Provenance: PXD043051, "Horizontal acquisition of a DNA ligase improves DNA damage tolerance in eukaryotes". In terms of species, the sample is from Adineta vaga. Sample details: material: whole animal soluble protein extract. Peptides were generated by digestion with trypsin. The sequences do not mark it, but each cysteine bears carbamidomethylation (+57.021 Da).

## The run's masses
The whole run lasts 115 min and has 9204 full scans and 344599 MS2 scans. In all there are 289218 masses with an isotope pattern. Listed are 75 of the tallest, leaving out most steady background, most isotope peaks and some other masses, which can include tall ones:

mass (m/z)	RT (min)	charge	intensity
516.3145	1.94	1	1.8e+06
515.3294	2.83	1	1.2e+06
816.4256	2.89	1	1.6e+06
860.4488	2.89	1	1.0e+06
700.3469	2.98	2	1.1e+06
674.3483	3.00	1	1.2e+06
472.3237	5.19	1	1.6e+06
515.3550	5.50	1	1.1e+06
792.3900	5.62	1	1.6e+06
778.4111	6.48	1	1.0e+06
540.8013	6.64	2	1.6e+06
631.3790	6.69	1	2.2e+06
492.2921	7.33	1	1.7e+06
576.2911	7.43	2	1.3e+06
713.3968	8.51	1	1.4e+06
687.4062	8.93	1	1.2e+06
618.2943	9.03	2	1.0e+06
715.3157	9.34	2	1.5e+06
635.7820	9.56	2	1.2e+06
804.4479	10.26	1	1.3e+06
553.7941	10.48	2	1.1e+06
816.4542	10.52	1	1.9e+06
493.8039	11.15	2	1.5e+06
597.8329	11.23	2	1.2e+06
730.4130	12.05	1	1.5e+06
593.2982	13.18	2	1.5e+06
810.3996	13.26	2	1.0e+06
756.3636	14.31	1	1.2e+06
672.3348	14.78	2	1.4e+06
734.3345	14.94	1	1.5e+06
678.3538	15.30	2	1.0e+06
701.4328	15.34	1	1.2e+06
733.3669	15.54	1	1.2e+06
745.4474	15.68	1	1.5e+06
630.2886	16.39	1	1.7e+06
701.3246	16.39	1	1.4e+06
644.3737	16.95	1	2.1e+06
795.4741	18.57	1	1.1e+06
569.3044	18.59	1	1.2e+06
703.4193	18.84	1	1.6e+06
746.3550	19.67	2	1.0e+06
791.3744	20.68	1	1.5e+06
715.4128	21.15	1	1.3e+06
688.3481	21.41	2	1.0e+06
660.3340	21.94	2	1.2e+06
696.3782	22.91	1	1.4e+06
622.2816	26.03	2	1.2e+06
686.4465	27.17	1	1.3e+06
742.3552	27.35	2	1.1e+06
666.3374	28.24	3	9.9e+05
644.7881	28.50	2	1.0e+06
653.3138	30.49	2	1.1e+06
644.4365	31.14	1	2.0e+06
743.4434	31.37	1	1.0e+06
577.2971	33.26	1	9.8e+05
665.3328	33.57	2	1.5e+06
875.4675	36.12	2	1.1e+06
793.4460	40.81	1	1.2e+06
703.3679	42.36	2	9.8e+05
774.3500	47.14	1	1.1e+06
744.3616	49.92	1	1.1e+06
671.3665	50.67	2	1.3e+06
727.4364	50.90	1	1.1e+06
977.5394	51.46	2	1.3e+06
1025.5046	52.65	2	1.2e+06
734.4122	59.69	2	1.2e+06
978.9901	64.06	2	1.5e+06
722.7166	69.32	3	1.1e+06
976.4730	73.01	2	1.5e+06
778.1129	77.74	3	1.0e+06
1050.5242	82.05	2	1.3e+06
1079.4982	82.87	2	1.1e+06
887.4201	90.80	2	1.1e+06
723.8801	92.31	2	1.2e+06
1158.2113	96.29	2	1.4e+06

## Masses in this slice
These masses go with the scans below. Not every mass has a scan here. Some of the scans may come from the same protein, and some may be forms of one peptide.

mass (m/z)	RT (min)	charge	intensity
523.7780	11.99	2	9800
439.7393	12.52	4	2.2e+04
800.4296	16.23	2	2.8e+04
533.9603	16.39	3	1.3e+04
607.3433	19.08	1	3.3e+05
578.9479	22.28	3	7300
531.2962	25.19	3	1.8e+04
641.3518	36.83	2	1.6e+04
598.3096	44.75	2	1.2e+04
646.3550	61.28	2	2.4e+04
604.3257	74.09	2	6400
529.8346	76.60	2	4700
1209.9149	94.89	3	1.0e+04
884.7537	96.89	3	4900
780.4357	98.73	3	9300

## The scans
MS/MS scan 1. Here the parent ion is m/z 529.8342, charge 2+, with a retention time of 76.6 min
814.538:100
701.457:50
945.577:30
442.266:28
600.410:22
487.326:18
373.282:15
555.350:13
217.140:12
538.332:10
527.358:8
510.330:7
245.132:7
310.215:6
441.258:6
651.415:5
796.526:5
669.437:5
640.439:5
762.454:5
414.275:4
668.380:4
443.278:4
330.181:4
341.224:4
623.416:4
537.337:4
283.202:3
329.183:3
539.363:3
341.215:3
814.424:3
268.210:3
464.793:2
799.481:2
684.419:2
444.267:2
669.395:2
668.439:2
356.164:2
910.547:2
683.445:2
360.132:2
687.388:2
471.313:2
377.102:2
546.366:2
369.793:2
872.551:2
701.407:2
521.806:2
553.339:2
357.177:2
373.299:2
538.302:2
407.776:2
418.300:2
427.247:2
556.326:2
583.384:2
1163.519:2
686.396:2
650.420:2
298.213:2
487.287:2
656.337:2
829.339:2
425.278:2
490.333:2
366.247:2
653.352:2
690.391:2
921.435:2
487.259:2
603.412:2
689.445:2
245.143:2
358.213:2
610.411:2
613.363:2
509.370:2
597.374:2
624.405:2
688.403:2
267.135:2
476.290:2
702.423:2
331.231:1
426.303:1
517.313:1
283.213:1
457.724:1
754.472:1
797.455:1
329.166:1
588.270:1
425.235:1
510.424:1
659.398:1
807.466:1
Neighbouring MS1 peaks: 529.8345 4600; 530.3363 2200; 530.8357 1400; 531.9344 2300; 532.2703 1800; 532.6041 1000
ID: LMLTLNLLK
Est. probability: 95%
Source protein: a variant or close relative of Lon protease homolog, mitochondrial (BJG266_LOCUS12249, A0A814BUV4, Adineta steineri)
Identified fragments: 814.538 y7, 701.457 y6, 945.577 y8, 442.266 int. LTLN, 600.410 y5, 487.326 y4, 373.282 y3, 217.140 a2, 245.132 b2, 441.258 b4-H2O, 796.526 y7-H2O, 668.380 b6-H2O, 329.183 int. TLN, 799.481 b7, 684.419 y6-NH3, 683.445 y6-H2O, 407.776 y7^2+, 583.384 y5-NH3, 686.396 b6, 358.213 b3

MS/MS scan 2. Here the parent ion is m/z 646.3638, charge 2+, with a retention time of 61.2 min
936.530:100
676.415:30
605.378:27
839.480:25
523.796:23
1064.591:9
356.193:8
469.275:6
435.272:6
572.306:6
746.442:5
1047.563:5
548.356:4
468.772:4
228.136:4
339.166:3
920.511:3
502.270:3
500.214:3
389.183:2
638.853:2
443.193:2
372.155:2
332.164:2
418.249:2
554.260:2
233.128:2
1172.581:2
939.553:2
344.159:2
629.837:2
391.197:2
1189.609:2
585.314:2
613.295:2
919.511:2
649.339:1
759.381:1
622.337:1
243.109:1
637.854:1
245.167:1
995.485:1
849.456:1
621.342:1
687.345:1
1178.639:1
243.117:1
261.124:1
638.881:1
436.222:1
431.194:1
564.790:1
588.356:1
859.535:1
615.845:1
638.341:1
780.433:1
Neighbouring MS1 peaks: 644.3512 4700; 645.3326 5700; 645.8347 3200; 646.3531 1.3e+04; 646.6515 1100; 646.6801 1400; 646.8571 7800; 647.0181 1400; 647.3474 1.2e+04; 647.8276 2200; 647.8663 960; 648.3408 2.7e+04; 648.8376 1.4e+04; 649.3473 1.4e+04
ID: LNQPYAGIFLR
Est. probability: 99%
Source protein: Lon protease homolog, mitochondrial (BJG266_LOCUS12249, A0A814BUV4, Adineta steineri)
Identified fragments: 936.530 y8, 676.415 y6, 605.378 y5, 839.480 y7, 1064.591 y9, 356.193 b3, 435.272 y3, 1047.563 y9-NH3, 548.356 y4, 468.772 y8^2+, 228.136 b2, 339.166 b3-NH3, 502.270 int. PYAGI, 389.183 int. QPY, 418.249 y3-NH3, 233.128 int. PY-CO, 919.511 y8-NH3, 649.339 int. PYAGIF, 243.109 int. NQ, 637.854 p-NH3^2+, 687.345 b6, 1178.639 y10, 261.124 int. PY, 436.222 b4-NH3, 588.356 y5-NH3

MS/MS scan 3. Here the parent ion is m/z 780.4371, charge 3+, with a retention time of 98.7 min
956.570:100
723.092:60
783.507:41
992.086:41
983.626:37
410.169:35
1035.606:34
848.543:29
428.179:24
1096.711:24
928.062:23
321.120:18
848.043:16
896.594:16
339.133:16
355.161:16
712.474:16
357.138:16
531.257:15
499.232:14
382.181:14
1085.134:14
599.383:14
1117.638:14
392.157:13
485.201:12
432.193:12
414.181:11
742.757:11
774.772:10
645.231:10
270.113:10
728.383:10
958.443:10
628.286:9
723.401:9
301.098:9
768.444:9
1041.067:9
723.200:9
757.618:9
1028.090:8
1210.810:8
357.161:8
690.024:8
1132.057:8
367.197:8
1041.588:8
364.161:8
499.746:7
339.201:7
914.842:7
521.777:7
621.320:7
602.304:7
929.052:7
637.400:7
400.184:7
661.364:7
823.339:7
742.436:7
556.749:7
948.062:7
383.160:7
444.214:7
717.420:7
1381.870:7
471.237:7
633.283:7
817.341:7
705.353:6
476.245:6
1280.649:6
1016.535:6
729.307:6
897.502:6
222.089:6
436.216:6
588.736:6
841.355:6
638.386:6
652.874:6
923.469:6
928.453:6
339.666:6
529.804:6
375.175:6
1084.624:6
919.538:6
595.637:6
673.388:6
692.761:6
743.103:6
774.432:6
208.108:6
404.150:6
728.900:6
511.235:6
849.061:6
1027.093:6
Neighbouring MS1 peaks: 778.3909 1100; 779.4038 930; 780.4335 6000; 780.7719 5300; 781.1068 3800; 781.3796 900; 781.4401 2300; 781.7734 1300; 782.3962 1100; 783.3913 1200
ID: DGPSAGCTIVTALLSLALNKPIK
Est. probability: 99%
Source protein: a variant or close relative of Lon protease homolog, mitochondrial (BJG266_LOCUS12249, A0A814BUV4, Adineta steineri)
Identified fragments: 956.570 y18^2+, 723.092 y21^3+, 783.507 y7, 992.086 y19^2+, 983.626 y9, 410.169 b5-H2O, 1035.606 y20^2+, 848.543 y16^2+ isotope, 428.179 b5, 1096.711 y10, 928.062 y17^2+, 848.043 y16^2+, 896.594 y8, 339.133 b4-H2O, 712.474 y6, 357.138 b4, 599.383 y5, 485.201 b6, 432.193 int. GCTI, 774.772 p-NH3^3+, 645.231 b7, 270.113 b3, 958.443 b10, 400.184 a5, 948.062 y18-NH3^2+, 1381.870 y13, 841.355 b9-H2O, 919.538 y17-NH3^2+, 774.432 p-H2O^3+, 1027.093 y20-NH3^2+

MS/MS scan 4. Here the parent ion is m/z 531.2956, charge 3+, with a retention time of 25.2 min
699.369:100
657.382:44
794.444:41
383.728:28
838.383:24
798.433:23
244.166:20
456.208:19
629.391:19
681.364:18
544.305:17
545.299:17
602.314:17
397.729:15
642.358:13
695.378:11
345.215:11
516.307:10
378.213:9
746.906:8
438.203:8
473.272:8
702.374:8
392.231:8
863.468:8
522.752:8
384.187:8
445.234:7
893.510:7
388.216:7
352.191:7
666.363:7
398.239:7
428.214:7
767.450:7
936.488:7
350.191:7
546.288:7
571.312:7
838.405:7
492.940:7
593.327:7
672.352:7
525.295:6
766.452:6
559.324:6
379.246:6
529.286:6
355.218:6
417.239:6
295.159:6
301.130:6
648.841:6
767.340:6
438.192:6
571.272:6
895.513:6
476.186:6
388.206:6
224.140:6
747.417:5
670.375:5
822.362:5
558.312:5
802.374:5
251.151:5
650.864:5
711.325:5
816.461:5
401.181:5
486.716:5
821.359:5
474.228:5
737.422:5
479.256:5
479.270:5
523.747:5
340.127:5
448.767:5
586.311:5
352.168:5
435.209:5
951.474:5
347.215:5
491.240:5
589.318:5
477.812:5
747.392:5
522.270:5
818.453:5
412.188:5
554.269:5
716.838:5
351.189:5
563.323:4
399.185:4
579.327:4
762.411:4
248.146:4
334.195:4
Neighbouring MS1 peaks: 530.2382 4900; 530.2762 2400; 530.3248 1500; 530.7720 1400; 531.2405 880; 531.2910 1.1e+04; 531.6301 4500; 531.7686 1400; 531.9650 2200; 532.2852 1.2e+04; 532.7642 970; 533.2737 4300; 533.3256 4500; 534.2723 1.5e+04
ID: IGHIHVHVPEGATPK
Est. probability: 99%
Source protein: a variant or close relative of Lon protease homolog, mitochondrial (BJG266_LOCUS12249, A0A814BUV4, Adineta steineri)
Identified fragments: 699.369 y7, 657.382 b6, 794.444 b7, 798.433 y8, 244.166 y2, 456.208 int. PEGAT, 629.391 a6, 681.364 y7-H2O, 602.314 y6, 397.729 b7^2+, 345.215 y3, 473.272 y5, 702.374 y13-H2O^2+, 445.234 int. GHIH, 893.510 b8, 398.239 y4-H2O, 350.191 y7^2+, 525.295 p-H2O^3+, 766.452 a7, 558.312 b5, 586.311 y11^2+

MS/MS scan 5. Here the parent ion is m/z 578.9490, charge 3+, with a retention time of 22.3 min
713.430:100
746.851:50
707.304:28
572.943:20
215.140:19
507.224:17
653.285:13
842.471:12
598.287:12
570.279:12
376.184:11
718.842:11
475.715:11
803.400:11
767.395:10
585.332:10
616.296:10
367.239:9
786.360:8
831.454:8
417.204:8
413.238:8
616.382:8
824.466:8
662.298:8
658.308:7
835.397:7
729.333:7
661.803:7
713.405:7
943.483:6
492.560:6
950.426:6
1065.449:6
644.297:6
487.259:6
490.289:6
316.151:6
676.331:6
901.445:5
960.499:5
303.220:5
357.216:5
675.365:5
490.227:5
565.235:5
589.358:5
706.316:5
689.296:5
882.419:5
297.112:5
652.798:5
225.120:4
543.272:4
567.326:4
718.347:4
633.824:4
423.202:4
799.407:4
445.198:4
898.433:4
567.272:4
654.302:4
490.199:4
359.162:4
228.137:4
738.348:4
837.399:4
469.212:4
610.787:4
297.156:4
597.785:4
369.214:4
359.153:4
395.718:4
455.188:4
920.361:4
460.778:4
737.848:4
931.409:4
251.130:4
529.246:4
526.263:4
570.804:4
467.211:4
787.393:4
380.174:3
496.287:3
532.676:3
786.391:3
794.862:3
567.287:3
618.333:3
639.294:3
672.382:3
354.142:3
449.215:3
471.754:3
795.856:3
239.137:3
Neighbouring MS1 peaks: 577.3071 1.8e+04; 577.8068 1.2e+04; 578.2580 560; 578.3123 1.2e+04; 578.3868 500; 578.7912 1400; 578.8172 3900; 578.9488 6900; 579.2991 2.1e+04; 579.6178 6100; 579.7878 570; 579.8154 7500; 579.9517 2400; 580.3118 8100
ID: ELGLEKDDKEAMNDK
Est. probability: 99%
Source protein: Lon protease homolog, mitochondrial (BJG266_LOCUS12249, A0A814BUV4, Adineta steineri)
Identified fragments: 746.851 y13^2+, 707.304 y6, 572.943 p-H2O^3+, 215.140 a2, 507.224 y4, 653.285 y11-NH3^2+, 570.279 b10-H2O^2+, 376.184 y3, 475.715 y8^2+, 803.400 y14^2+, 767.395 b7-H2O, 786.360 b14-NH3^2+, 413.238 b4, 835.397 y7, 661.803 y11^2+, 950.426 y8, 1065.449 y9, 689.296 y6-H2O, 882.419 b8-H2O, 652.798 y11-H2O^2+, 225.120 b2-H2O, 718.347 y12^2+, 490.199 y4-NH3, 738.348 y13-NH3^2+, 359.153 y3-NH3, 737.848 y13-H2O^2+, 467.211 y8-NH3^2+, 794.862 b14^2+
Probably mixed in: SDLEPEALRK (2+), giving 316.151 b3, 616.382 y5, 713.430 y6, 842.471 y7

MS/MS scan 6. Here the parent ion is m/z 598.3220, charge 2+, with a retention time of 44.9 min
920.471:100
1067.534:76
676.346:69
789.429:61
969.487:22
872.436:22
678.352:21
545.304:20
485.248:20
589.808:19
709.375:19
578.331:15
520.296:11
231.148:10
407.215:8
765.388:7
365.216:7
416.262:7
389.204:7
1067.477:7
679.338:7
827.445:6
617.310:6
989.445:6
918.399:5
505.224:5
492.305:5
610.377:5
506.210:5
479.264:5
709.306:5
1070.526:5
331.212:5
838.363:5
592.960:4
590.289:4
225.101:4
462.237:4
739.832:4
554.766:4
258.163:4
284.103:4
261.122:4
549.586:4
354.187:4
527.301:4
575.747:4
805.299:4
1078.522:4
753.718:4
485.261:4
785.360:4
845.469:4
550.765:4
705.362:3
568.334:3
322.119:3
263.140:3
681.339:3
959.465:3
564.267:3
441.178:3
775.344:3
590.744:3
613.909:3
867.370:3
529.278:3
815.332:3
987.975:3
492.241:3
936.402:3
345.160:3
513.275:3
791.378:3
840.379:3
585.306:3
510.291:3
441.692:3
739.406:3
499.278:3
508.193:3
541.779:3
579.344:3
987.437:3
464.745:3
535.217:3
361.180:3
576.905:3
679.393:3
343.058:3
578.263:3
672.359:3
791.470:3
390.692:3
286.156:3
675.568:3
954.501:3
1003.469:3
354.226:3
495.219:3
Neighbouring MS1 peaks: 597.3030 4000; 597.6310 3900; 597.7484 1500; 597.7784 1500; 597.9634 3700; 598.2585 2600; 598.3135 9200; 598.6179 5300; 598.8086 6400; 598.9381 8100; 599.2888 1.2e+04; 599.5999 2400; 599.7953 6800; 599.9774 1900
ID: KFMLMEQLR
Est. probability: 90%
Source protein: Lon protease homolog, mitochondrial (BJG266_LOCUS12249, A0A814BUV4, Adineta steineri)
Identified fragments: 920.471 y7, 1067.534 y8, 676.346 y5, 789.429 y6, 545.304 y4, 589.808 p-NH3^2+, 520.296 b4, 407.215 b3, 416.262 y3, 389.204 b3-H2O, 492.305 a4, 258.163 b2-H2O, 390.692 b6^2+

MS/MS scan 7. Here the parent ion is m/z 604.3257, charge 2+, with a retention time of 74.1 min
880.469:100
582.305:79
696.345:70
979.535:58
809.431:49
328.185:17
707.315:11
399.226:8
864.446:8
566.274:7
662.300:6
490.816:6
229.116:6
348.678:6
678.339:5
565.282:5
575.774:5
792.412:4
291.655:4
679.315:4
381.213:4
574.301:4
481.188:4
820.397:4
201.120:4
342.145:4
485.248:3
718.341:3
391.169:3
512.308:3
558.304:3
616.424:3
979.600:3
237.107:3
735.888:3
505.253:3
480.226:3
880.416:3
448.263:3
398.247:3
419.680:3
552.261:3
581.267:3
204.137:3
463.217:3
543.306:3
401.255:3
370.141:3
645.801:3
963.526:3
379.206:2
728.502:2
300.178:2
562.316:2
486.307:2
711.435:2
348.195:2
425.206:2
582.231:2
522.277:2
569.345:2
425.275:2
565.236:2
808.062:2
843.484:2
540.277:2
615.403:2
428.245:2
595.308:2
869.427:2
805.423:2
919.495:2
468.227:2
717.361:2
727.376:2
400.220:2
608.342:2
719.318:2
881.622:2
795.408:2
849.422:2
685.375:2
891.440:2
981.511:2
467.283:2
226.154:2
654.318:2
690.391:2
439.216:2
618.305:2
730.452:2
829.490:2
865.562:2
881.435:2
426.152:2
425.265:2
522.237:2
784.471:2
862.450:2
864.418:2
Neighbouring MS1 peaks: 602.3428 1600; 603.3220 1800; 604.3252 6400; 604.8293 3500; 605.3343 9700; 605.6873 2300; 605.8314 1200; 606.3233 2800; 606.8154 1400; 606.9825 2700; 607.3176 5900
ID: DIVALNPFYR
Est. probability: 99%
Source protein: Lon protease homolog, mitochondrial (BJG266_LOCUS12249, A0A814BUV4, Adineta steineri)
Identified fragments: 880.469 y7, 582.305 y4, 696.345 y5, 979.535 y8, 809.431 y6, 328.185 b3, 399.226 b4, 229.116 b2, 348.678 y5^2+, 565.282 y4-NH3, 792.412 y6-NH3, 679.315 y5-NH3, 381.213 b4-H2O, 201.120 a2, 485.248 y3, 512.308 b5, 468.227 y3-NH3, 608.342 b6-H2O, 522.237 int. NPFY

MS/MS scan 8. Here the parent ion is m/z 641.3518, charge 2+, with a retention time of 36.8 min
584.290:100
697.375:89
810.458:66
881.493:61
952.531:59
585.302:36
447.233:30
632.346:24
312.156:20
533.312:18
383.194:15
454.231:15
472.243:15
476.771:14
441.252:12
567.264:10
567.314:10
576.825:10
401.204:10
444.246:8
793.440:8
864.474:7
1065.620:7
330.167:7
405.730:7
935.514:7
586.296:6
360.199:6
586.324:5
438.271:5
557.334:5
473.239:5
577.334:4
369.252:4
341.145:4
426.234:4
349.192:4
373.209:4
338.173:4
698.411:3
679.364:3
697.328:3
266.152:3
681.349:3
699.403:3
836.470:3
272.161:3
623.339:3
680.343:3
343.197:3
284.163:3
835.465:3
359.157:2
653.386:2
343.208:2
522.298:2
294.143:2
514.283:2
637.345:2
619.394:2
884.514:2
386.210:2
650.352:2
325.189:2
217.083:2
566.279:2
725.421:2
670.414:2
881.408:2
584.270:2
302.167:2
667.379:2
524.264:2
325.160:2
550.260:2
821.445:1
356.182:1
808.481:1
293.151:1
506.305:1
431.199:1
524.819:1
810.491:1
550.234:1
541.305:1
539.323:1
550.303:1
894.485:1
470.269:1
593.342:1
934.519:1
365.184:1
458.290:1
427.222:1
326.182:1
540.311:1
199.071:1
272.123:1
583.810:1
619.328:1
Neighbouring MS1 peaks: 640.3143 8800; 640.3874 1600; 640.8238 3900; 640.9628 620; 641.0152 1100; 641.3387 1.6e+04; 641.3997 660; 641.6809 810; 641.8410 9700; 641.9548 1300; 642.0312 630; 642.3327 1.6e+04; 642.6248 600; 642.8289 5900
ID: ESIAALIHSGQR
Est. probability: 99%
Source protein: Lon protease homolog, mitochondrial (BJG266_LOCUS12249, A0A814BUV4, Adineta steineri)
Identified fragments: 584.290 y5, 697.375 y6, 810.458 y7, 881.493 y8, 952.531 y9, 447.233 y4, 632.346 p-H2O^2+, 312.156 b3-H2O, 533.312 y10^2+, 383.194 b4-H2O, 454.231 b5-H2O, 472.243 b5, 476.771 y9^2+, 441.252 y8^2+, 567.264 y5-NH3, 567.314 b6-H2O, 576.825 y11^2+, 401.204 b4, 444.246 a5, 793.440 y7-NH3, 864.474 y8-NH3, 1065.620 y10, 330.167 b3, 405.730 y7^2+, 935.514 y9-NH3, 360.199 y3, 369.252 int. IAAL, 349.192 y6^2+, 373.209 a4, 698.411 b7, 679.364 y6-H2O, 272.161 int. SIA, 680.343 y6-NH3, 343.197 int. SIAA, 835.465 b8, 217.083 b2, 566.279 y5-H2O, 670.414 a7, 934.519 y9-H2O, 199.071 b2-H2O

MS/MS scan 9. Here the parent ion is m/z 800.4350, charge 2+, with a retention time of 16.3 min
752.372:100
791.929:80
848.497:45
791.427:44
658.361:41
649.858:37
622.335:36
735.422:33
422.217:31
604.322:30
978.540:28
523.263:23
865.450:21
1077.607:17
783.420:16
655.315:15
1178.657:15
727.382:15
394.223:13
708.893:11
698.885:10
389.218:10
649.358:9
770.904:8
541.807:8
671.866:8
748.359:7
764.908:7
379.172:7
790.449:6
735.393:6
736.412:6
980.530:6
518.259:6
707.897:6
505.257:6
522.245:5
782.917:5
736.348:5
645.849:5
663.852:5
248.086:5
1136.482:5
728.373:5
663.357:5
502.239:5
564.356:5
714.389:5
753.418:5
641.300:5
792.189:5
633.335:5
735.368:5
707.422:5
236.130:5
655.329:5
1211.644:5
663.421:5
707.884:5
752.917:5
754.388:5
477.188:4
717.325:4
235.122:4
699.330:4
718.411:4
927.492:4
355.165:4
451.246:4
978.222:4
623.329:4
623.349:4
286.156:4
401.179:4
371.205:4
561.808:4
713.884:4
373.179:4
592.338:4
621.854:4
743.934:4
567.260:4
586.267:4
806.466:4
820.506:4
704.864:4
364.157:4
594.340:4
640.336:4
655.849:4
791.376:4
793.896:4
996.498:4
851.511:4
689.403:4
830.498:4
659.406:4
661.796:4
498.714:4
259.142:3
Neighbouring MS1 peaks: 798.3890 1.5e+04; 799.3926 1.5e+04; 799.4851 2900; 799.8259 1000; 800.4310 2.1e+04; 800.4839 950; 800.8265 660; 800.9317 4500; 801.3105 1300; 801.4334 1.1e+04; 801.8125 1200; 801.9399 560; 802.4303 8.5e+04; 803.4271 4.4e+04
ID: ANVHTVILPHENQK
Est. probability: 99%
Source protein: a variant or close relative of Lon protease homolog, mitochondrial (BJG266_LOCUS12249, A0A814BUV4, Adineta steineri)
Identified fragments: 752.372 y6, 791.929 p-NH3^2+, 848.497 b8, 791.427 p-H2O^2+, 658.361 y11^2+, 649.858 y11-NH3^2+, 622.335 b6, 735.422 b7, 422.217 b4, 604.322 b6-H2O, 978.540 y8, 523.263 b5, 865.450 y7, 1077.607 y9, 655.315 y5, 1178.657 y10, 727.382 b13^2+, 394.223 a4, 698.885 y12-H2O^2+, 389.218 y3, 649.358 y11-H2O^2+, 541.807 b10^2+, 764.908 y13^2+, 518.259 y4, 707.897 y12^2+, 505.257 b5-H2O, 663.357 b12^2+, 707.422 a7, 1211.644 b11, 235.122 int. PH, 371.205 y3-H2O, 820.506 a8, 594.340 a6, 830.498 b8-H2O

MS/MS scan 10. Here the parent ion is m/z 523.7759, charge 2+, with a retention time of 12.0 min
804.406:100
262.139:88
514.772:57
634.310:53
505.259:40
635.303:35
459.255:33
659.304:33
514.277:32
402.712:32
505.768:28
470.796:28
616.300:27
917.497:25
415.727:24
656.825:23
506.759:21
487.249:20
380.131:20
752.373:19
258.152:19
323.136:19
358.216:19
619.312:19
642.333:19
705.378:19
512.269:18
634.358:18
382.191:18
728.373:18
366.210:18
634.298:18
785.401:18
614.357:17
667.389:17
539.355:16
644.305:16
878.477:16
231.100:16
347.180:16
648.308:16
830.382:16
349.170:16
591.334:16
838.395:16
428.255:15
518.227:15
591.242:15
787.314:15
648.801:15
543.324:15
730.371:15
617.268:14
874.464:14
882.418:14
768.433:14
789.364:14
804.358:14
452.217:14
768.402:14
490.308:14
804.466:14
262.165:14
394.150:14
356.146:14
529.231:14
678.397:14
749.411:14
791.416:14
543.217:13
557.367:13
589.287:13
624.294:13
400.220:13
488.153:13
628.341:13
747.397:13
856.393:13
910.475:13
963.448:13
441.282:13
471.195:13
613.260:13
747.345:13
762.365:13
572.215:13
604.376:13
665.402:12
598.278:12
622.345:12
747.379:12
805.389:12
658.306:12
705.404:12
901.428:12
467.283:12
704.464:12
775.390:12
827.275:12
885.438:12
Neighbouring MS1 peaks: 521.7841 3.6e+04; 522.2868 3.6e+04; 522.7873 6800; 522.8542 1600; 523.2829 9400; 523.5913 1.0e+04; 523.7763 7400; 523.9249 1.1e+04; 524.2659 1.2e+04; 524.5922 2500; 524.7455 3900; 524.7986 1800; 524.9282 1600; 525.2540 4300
Relative to scan 5, this peptide measures about 688.29 Da lighter. Moved by the same mass, divided by the ion's charge: that scan's y8 to 262.139 (y2 here), y13^2+ to 402.712 (y7^2+ here), y14^2+ to 459.255 (y8^2+ here).
ID: ELGLEKDDK
Est. probability: 98%
Source protein: Lon protease homolog, mitochondrial (BJG266_LOCUS12249, A0A814BUV4, Adineta steineri)
Identified fragments: 804.406 y7, 262.139 y2, 514.772 p-H2O^2+, 634.310 y5, 505.259 y4, 459.255 y8^2+, 402.712 y7^2+, 616.300 y5-H2O, 917.497 y8, 487.249 y4-H2O, 785.401 b7, 428.255 int. GLEK, 730.371 y6-NH3, 617.268 y5-NH3, 882.418 b8-H2O, 747.397 y6

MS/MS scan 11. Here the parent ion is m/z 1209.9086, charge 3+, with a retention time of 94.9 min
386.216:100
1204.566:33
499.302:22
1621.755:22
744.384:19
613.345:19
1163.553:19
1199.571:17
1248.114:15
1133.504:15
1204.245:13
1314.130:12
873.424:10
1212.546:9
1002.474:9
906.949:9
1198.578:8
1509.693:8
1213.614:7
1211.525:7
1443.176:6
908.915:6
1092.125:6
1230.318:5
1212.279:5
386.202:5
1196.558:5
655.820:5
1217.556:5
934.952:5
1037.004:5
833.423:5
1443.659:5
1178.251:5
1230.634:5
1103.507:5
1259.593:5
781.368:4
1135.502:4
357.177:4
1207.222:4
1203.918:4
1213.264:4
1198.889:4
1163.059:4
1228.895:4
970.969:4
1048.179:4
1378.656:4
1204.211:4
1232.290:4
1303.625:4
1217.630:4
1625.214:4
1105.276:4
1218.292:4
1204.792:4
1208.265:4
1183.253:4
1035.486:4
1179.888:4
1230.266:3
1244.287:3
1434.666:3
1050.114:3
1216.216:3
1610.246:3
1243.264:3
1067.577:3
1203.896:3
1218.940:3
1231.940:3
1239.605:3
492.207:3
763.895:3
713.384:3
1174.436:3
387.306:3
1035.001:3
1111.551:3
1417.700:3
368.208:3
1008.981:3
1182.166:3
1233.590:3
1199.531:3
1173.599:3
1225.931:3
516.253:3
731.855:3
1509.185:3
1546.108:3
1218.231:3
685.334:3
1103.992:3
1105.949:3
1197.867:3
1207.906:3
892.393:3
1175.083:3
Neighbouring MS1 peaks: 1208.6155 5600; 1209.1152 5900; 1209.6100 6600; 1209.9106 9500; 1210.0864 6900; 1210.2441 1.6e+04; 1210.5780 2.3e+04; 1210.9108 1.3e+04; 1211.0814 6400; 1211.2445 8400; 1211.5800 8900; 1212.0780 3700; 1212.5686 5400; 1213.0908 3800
ID: ADHPVYLSDLGAALTSAEGAEQQAVMEEMNIPNR
Est. probability: 90%
Source protein: a variant or close relative of Lon protease homolog, mitochondrial (BJG266_LOCUS12249, A0A814BUV4, Adineta steineri)
Identified fragments: 386.216 y3, 499.302 y4, 1621.755 b31^2+, 744.384 y6, 613.345 y5, 1248.114 b25^2+, 1133.504 y9, 1204.245 p-NH3^3+, 873.424 y7, 1002.474 y8, 1198.578 b24^2+, 908.915 y16^2+, 655.820 b13^2+, 934.952 b19^2+, 357.177 int. DLGA, 1163.059 b23^2+, 1303.625 y11, 1203.896 p-H2O^3+, 1239.605 b12, 1035.001 b21^2+, 1111.551 b10, 368.208 y3-H2O

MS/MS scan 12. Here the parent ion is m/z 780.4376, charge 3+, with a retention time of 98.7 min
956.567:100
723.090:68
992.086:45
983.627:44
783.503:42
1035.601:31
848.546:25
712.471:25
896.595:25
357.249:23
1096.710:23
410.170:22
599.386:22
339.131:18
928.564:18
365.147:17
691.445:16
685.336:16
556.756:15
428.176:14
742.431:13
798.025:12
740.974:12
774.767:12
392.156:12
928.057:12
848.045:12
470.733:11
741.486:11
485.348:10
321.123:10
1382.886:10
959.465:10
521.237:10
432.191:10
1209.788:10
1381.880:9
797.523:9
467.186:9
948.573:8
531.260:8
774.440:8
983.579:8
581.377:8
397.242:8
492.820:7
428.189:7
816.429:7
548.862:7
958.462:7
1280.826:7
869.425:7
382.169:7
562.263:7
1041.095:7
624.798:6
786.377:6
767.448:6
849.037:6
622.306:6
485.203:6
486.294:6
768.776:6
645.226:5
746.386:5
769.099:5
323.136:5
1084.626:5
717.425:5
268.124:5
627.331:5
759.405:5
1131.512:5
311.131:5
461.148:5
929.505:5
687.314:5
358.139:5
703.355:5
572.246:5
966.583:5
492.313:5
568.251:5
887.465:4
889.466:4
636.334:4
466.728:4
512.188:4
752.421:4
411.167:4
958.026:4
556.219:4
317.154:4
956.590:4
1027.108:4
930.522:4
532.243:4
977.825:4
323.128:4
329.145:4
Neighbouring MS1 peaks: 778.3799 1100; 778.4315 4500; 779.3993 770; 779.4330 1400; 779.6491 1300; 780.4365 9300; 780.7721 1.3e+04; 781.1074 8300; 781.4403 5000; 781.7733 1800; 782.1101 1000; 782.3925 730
Same precursor as scan 3 and at about the same time. The peaks in common include that scan's y10, y13, y16^2+, y17^2+, y18^2+, y19^2+, y20^2+ and y21^3+.
ID: DGPSAGCTIVTALLSLALNKPIK
Est. probability: 99%
Source protein: a variant or close relative of Lon protease homolog, mitochondrial (BJG266_LOCUS12249, A0A814BUV4, Adineta steineri)
Identified fragments: 956.567 y18^2+, 723.090 y21^3+, 992.086 y19^2+, 983.627 y9, 783.503 y7, 1035.601 y20^2+, 712.471 y6, 896.595 y8, 357.249 y3, 1096.710 y10, 410.170 b5-H2O, 599.386 y5, 339.131 b4-H2O, 928.564 y17^2+ isotope, 691.445 y13^2+, 428.176 b5, 798.025 y15^2+ isotope, 740.974 y14^2+, 774.767 p-NH3^3+, 928.057 y17^2+, 848.045 y16^2+, 485.348 y4, 1382.886 y13 isotope, 432.191 int. GCTI, 1209.788 y11, 1381.880 y13, 797.523 y15^2+, 467.186 b6-H2O, 774.440 p-H2O^3+, 983.579 y19-NH3^2+, 548.862 y10^2+, 1280.826 y12, 485.203 b6, 645.226 b7, 966.583 y9-NH3, 492.313 y9^2+

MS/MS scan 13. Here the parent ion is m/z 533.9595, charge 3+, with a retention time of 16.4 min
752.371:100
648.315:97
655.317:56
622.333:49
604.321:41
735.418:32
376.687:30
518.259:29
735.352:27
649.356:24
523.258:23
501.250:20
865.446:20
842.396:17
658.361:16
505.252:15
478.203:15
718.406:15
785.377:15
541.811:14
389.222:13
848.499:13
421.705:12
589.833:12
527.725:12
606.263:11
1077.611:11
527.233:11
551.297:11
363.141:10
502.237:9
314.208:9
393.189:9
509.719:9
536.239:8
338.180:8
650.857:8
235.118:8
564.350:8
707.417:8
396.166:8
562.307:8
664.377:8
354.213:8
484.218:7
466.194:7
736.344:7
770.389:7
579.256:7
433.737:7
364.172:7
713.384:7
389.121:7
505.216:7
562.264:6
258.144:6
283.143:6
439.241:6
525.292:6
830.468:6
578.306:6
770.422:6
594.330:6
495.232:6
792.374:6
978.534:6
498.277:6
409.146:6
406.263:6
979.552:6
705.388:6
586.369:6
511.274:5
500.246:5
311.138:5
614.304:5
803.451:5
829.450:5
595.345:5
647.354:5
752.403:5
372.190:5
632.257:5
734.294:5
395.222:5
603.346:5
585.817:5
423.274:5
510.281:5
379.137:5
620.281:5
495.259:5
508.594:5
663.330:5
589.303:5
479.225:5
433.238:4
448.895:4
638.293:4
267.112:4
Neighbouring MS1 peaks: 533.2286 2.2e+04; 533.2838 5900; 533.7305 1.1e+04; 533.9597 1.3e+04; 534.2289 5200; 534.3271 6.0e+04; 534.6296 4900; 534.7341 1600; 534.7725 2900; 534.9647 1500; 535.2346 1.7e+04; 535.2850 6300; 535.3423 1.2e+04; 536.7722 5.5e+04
Same neutral mass as scan 9, at another charge and at about the same time. Shared peaks include that scan's b10^2+, y4, y5, y6, y7, y8, y9 and y11^2+.
ID: ANVHTVILPHENQK
Est. probability: 99%
Source protein: a variant or close relative of Lon protease homolog, mitochondrial (BJG266_LOCUS12249, A0A814BUV4, Adineta steineri)
Identified fragments: 752.371 y6, 655.317 y5, 622.333 b6, 604.321 b6-H2O, 735.418 b7, 376.687 y6^2+, 518.259 y4, 735.352 y6-NH3, 649.356 y11-H2O^2+, 523.258 b5, 865.446 y7, 658.361 y11^2+, 505.252 b5-H2O, 478.203 int. PHEN, 541.811 b10^2+, 848.499 b8, 589.833 y10^2+, 606.263 int. PHENQ, 1077.611 y9, 314.208 int. TVI, 235.118 int. PH, 707.417 a7, 258.144 y2-NH3, 439.241 y11^3+, 978.534 y8, 500.246 y4-H2O, 372.190 y3-NH3, 510.281 y13^3+, 433.238 y7^2+, 638.293 y5-NH3, 267.112 int. HE

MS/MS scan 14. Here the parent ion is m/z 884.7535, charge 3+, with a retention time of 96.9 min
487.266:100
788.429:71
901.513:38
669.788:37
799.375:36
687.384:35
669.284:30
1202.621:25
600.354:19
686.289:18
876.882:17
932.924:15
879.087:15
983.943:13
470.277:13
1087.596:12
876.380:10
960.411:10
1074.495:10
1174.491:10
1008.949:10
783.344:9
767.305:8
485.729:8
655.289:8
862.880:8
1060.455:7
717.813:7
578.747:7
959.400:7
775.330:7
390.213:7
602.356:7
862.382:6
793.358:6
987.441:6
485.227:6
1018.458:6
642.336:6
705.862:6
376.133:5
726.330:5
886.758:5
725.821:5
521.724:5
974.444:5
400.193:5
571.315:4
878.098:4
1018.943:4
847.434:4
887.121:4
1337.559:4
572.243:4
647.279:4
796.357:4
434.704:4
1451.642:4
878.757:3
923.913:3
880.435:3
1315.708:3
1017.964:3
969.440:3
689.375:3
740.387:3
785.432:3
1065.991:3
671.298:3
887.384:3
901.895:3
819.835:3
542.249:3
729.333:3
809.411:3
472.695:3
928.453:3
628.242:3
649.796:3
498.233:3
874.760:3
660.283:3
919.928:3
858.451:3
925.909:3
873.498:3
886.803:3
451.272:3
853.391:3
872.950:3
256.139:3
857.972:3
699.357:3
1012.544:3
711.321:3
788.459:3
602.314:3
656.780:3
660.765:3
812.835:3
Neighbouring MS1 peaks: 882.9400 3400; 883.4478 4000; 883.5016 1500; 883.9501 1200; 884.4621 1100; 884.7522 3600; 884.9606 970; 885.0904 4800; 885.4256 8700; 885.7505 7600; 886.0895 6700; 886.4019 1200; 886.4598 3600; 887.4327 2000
ID: HSAEFNICTNYLDWLTSLPWGK
Est. probability: 99%
Source protein: Lon protease homolog, mitochondrial (BJG266_LOCUS12249, A0A814BUV4, Adineta steineri)
Identified fragments: 487.266 y4, 788.429 y7, 901.513 y8, 669.788 b11^2+ isotope, 799.375 b7, 687.384 y6, 669.284 b11^2+, 1202.621 y10, 600.354 y5, 686.289 b6, 876.882 b14^2+ isotope, 932.924 b15^2+, 879.087 p-NH3^3+, 1087.596 y9, 876.380 b14^2+, 1074.495 b18-H2O^2+, 1174.491 b10, 783.344 b13^2+, 1060.455 b9, 578.747 b10-H2O^2+, 959.400 b8, 390.213 y3, 1018.458 b17-NH3^2+, 725.821 b12^2+, 521.724 b9-H2O^2+, 974.444 b16-H2O^2+, 400.193 b7^2+, 847.434 y14^2+, 1337.559 b11, 572.243 b5, 878.757 p-H2O^3+, 923.913 b15-H2O^2+, 1315.708 y11, 1017.964 b17-H2O^2+, 660.283 b11-H2O^2+, 660.765 b11-NH3^2+

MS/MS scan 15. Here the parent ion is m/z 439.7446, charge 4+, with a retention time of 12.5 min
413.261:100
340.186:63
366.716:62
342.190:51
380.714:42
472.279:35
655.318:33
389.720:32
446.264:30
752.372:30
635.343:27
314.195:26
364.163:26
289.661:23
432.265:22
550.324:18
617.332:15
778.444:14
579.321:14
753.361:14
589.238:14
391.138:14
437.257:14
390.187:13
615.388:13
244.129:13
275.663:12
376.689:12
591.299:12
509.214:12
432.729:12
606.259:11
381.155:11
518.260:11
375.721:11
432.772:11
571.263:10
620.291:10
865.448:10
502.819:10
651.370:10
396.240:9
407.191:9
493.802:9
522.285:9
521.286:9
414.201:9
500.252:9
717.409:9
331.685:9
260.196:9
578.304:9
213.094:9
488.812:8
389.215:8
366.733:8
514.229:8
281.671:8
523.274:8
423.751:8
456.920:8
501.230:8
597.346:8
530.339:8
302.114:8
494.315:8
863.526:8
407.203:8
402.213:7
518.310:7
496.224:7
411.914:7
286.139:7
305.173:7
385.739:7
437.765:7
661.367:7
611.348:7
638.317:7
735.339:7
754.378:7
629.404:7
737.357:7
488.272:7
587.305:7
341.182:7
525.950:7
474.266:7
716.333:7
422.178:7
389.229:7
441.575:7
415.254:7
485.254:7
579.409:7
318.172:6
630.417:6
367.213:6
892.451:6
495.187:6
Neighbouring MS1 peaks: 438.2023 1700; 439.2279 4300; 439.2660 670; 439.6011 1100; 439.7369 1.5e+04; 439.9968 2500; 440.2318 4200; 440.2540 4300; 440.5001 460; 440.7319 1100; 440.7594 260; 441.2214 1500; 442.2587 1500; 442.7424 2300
Compared with scan 13, this peptide measures about 156.09 Da heavier. Recurring here: scan 13's y4, y5, y6, y6^2+ and y7. Shifted by that mass: scan 13's b6 to 778.444 (b7 here).
ID: RANVHTVILPHENQK
Est. probability: 99%
Source protein: a variant or close relative of Lon protease homolog, mitochondrial (BJG266_LOCUS12249, A0A814BUV4, Adineta steineri)
Identified fragments: 340.186 b6^2+, 342.190 b3, 380.714 b7-H2O^2+, 655.318 y5, 389.720 b7^2+, 446.264 b8^2+, 752.372 y6, 314.195 a3, 364.163 int. PHE, 289.661 b5^2+, 778.444 b7, 437.257 b8-H2O^2+, 376.689 y6^2+, 509.214 int. HENQ, 381.155 int. HEN, 518.260 y4, 865.448 y7, 493.802 b9-H2O^2+, 500.252 y4-H2O, 389.215 y3, 501.230 y4-NH3, 611.348 b11-NH3^2+, 735.339 y6-NH3

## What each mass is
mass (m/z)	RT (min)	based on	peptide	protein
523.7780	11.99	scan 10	ELGLEKDDK	Lon protease homolog, mitochondrial (A0A814BUV4)
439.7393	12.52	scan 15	RANVHTVILPHENQK	a variant or close relative of Lon protease homolog, mitochondrial (A0A814BUV4)
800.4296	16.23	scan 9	ANVHTVILPHENQK	a variant or close relative of Lon protease homolog, mitochondrial (A0A814BUV4)
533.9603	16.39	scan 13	ANVHTVILPHENQK	a variant or close relative of Lon protease homolog, mitochondrial (A0A814BUV4)
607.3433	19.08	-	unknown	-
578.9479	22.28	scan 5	ELGLEKDDKEAMNDK	Lon protease homolog, mitochondrial (A0A814BUV4)
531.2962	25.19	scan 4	IGHIHVHVPEGATPK	a variant or close relative of Lon protease homolog, mitochondrial (A0A814BUV4)
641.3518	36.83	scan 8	ESIAALIHSGQR	Lon protease homolog, mitochondrial (A0A814BUV4)
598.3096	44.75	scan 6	KFMLMEQLR	Lon protease homolog, mitochondrial (A0A814BUV4)
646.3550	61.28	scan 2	LNQPYAGIFLR	Lon protease homolog, mitochondrial (A0A814BUV4)
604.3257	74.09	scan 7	DIVALNPFYR	Lon protease homolog, mitochondrial (A0A814BUV4)
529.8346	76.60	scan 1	LMLTLNLLK	a variant or close relative of Lon protease homolog, mitochondrial (A0A814BUV4)
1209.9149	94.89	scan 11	ADHPVYLSDLGAALTSAEGAEQQAVMEEMNIPNR	a variant or close relative of Lon protease homolog, mitochondrial (A0A814BUV4)
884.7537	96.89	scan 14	HSAEFNICTNYLDWLTSLPWGK	Lon protease homolog, mitochondrial (A0A814BUV4)
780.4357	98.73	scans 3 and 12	DGPSAGCTIVTALLSLALNKPIK	a variant or close relative of Lon protease homolog, mitochondrial (A0A814BUV4)

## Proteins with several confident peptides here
- Scans 1, 2, 3, 4, 5, 6, 7, 8, 9, 10, 11, 12, 13, 14 and 15: 13 peptides of Lon protease homolog, mitochondrial (BJG266_LOCUS12249, A0A814BUV4, Adineta steineri) or of its close relatives.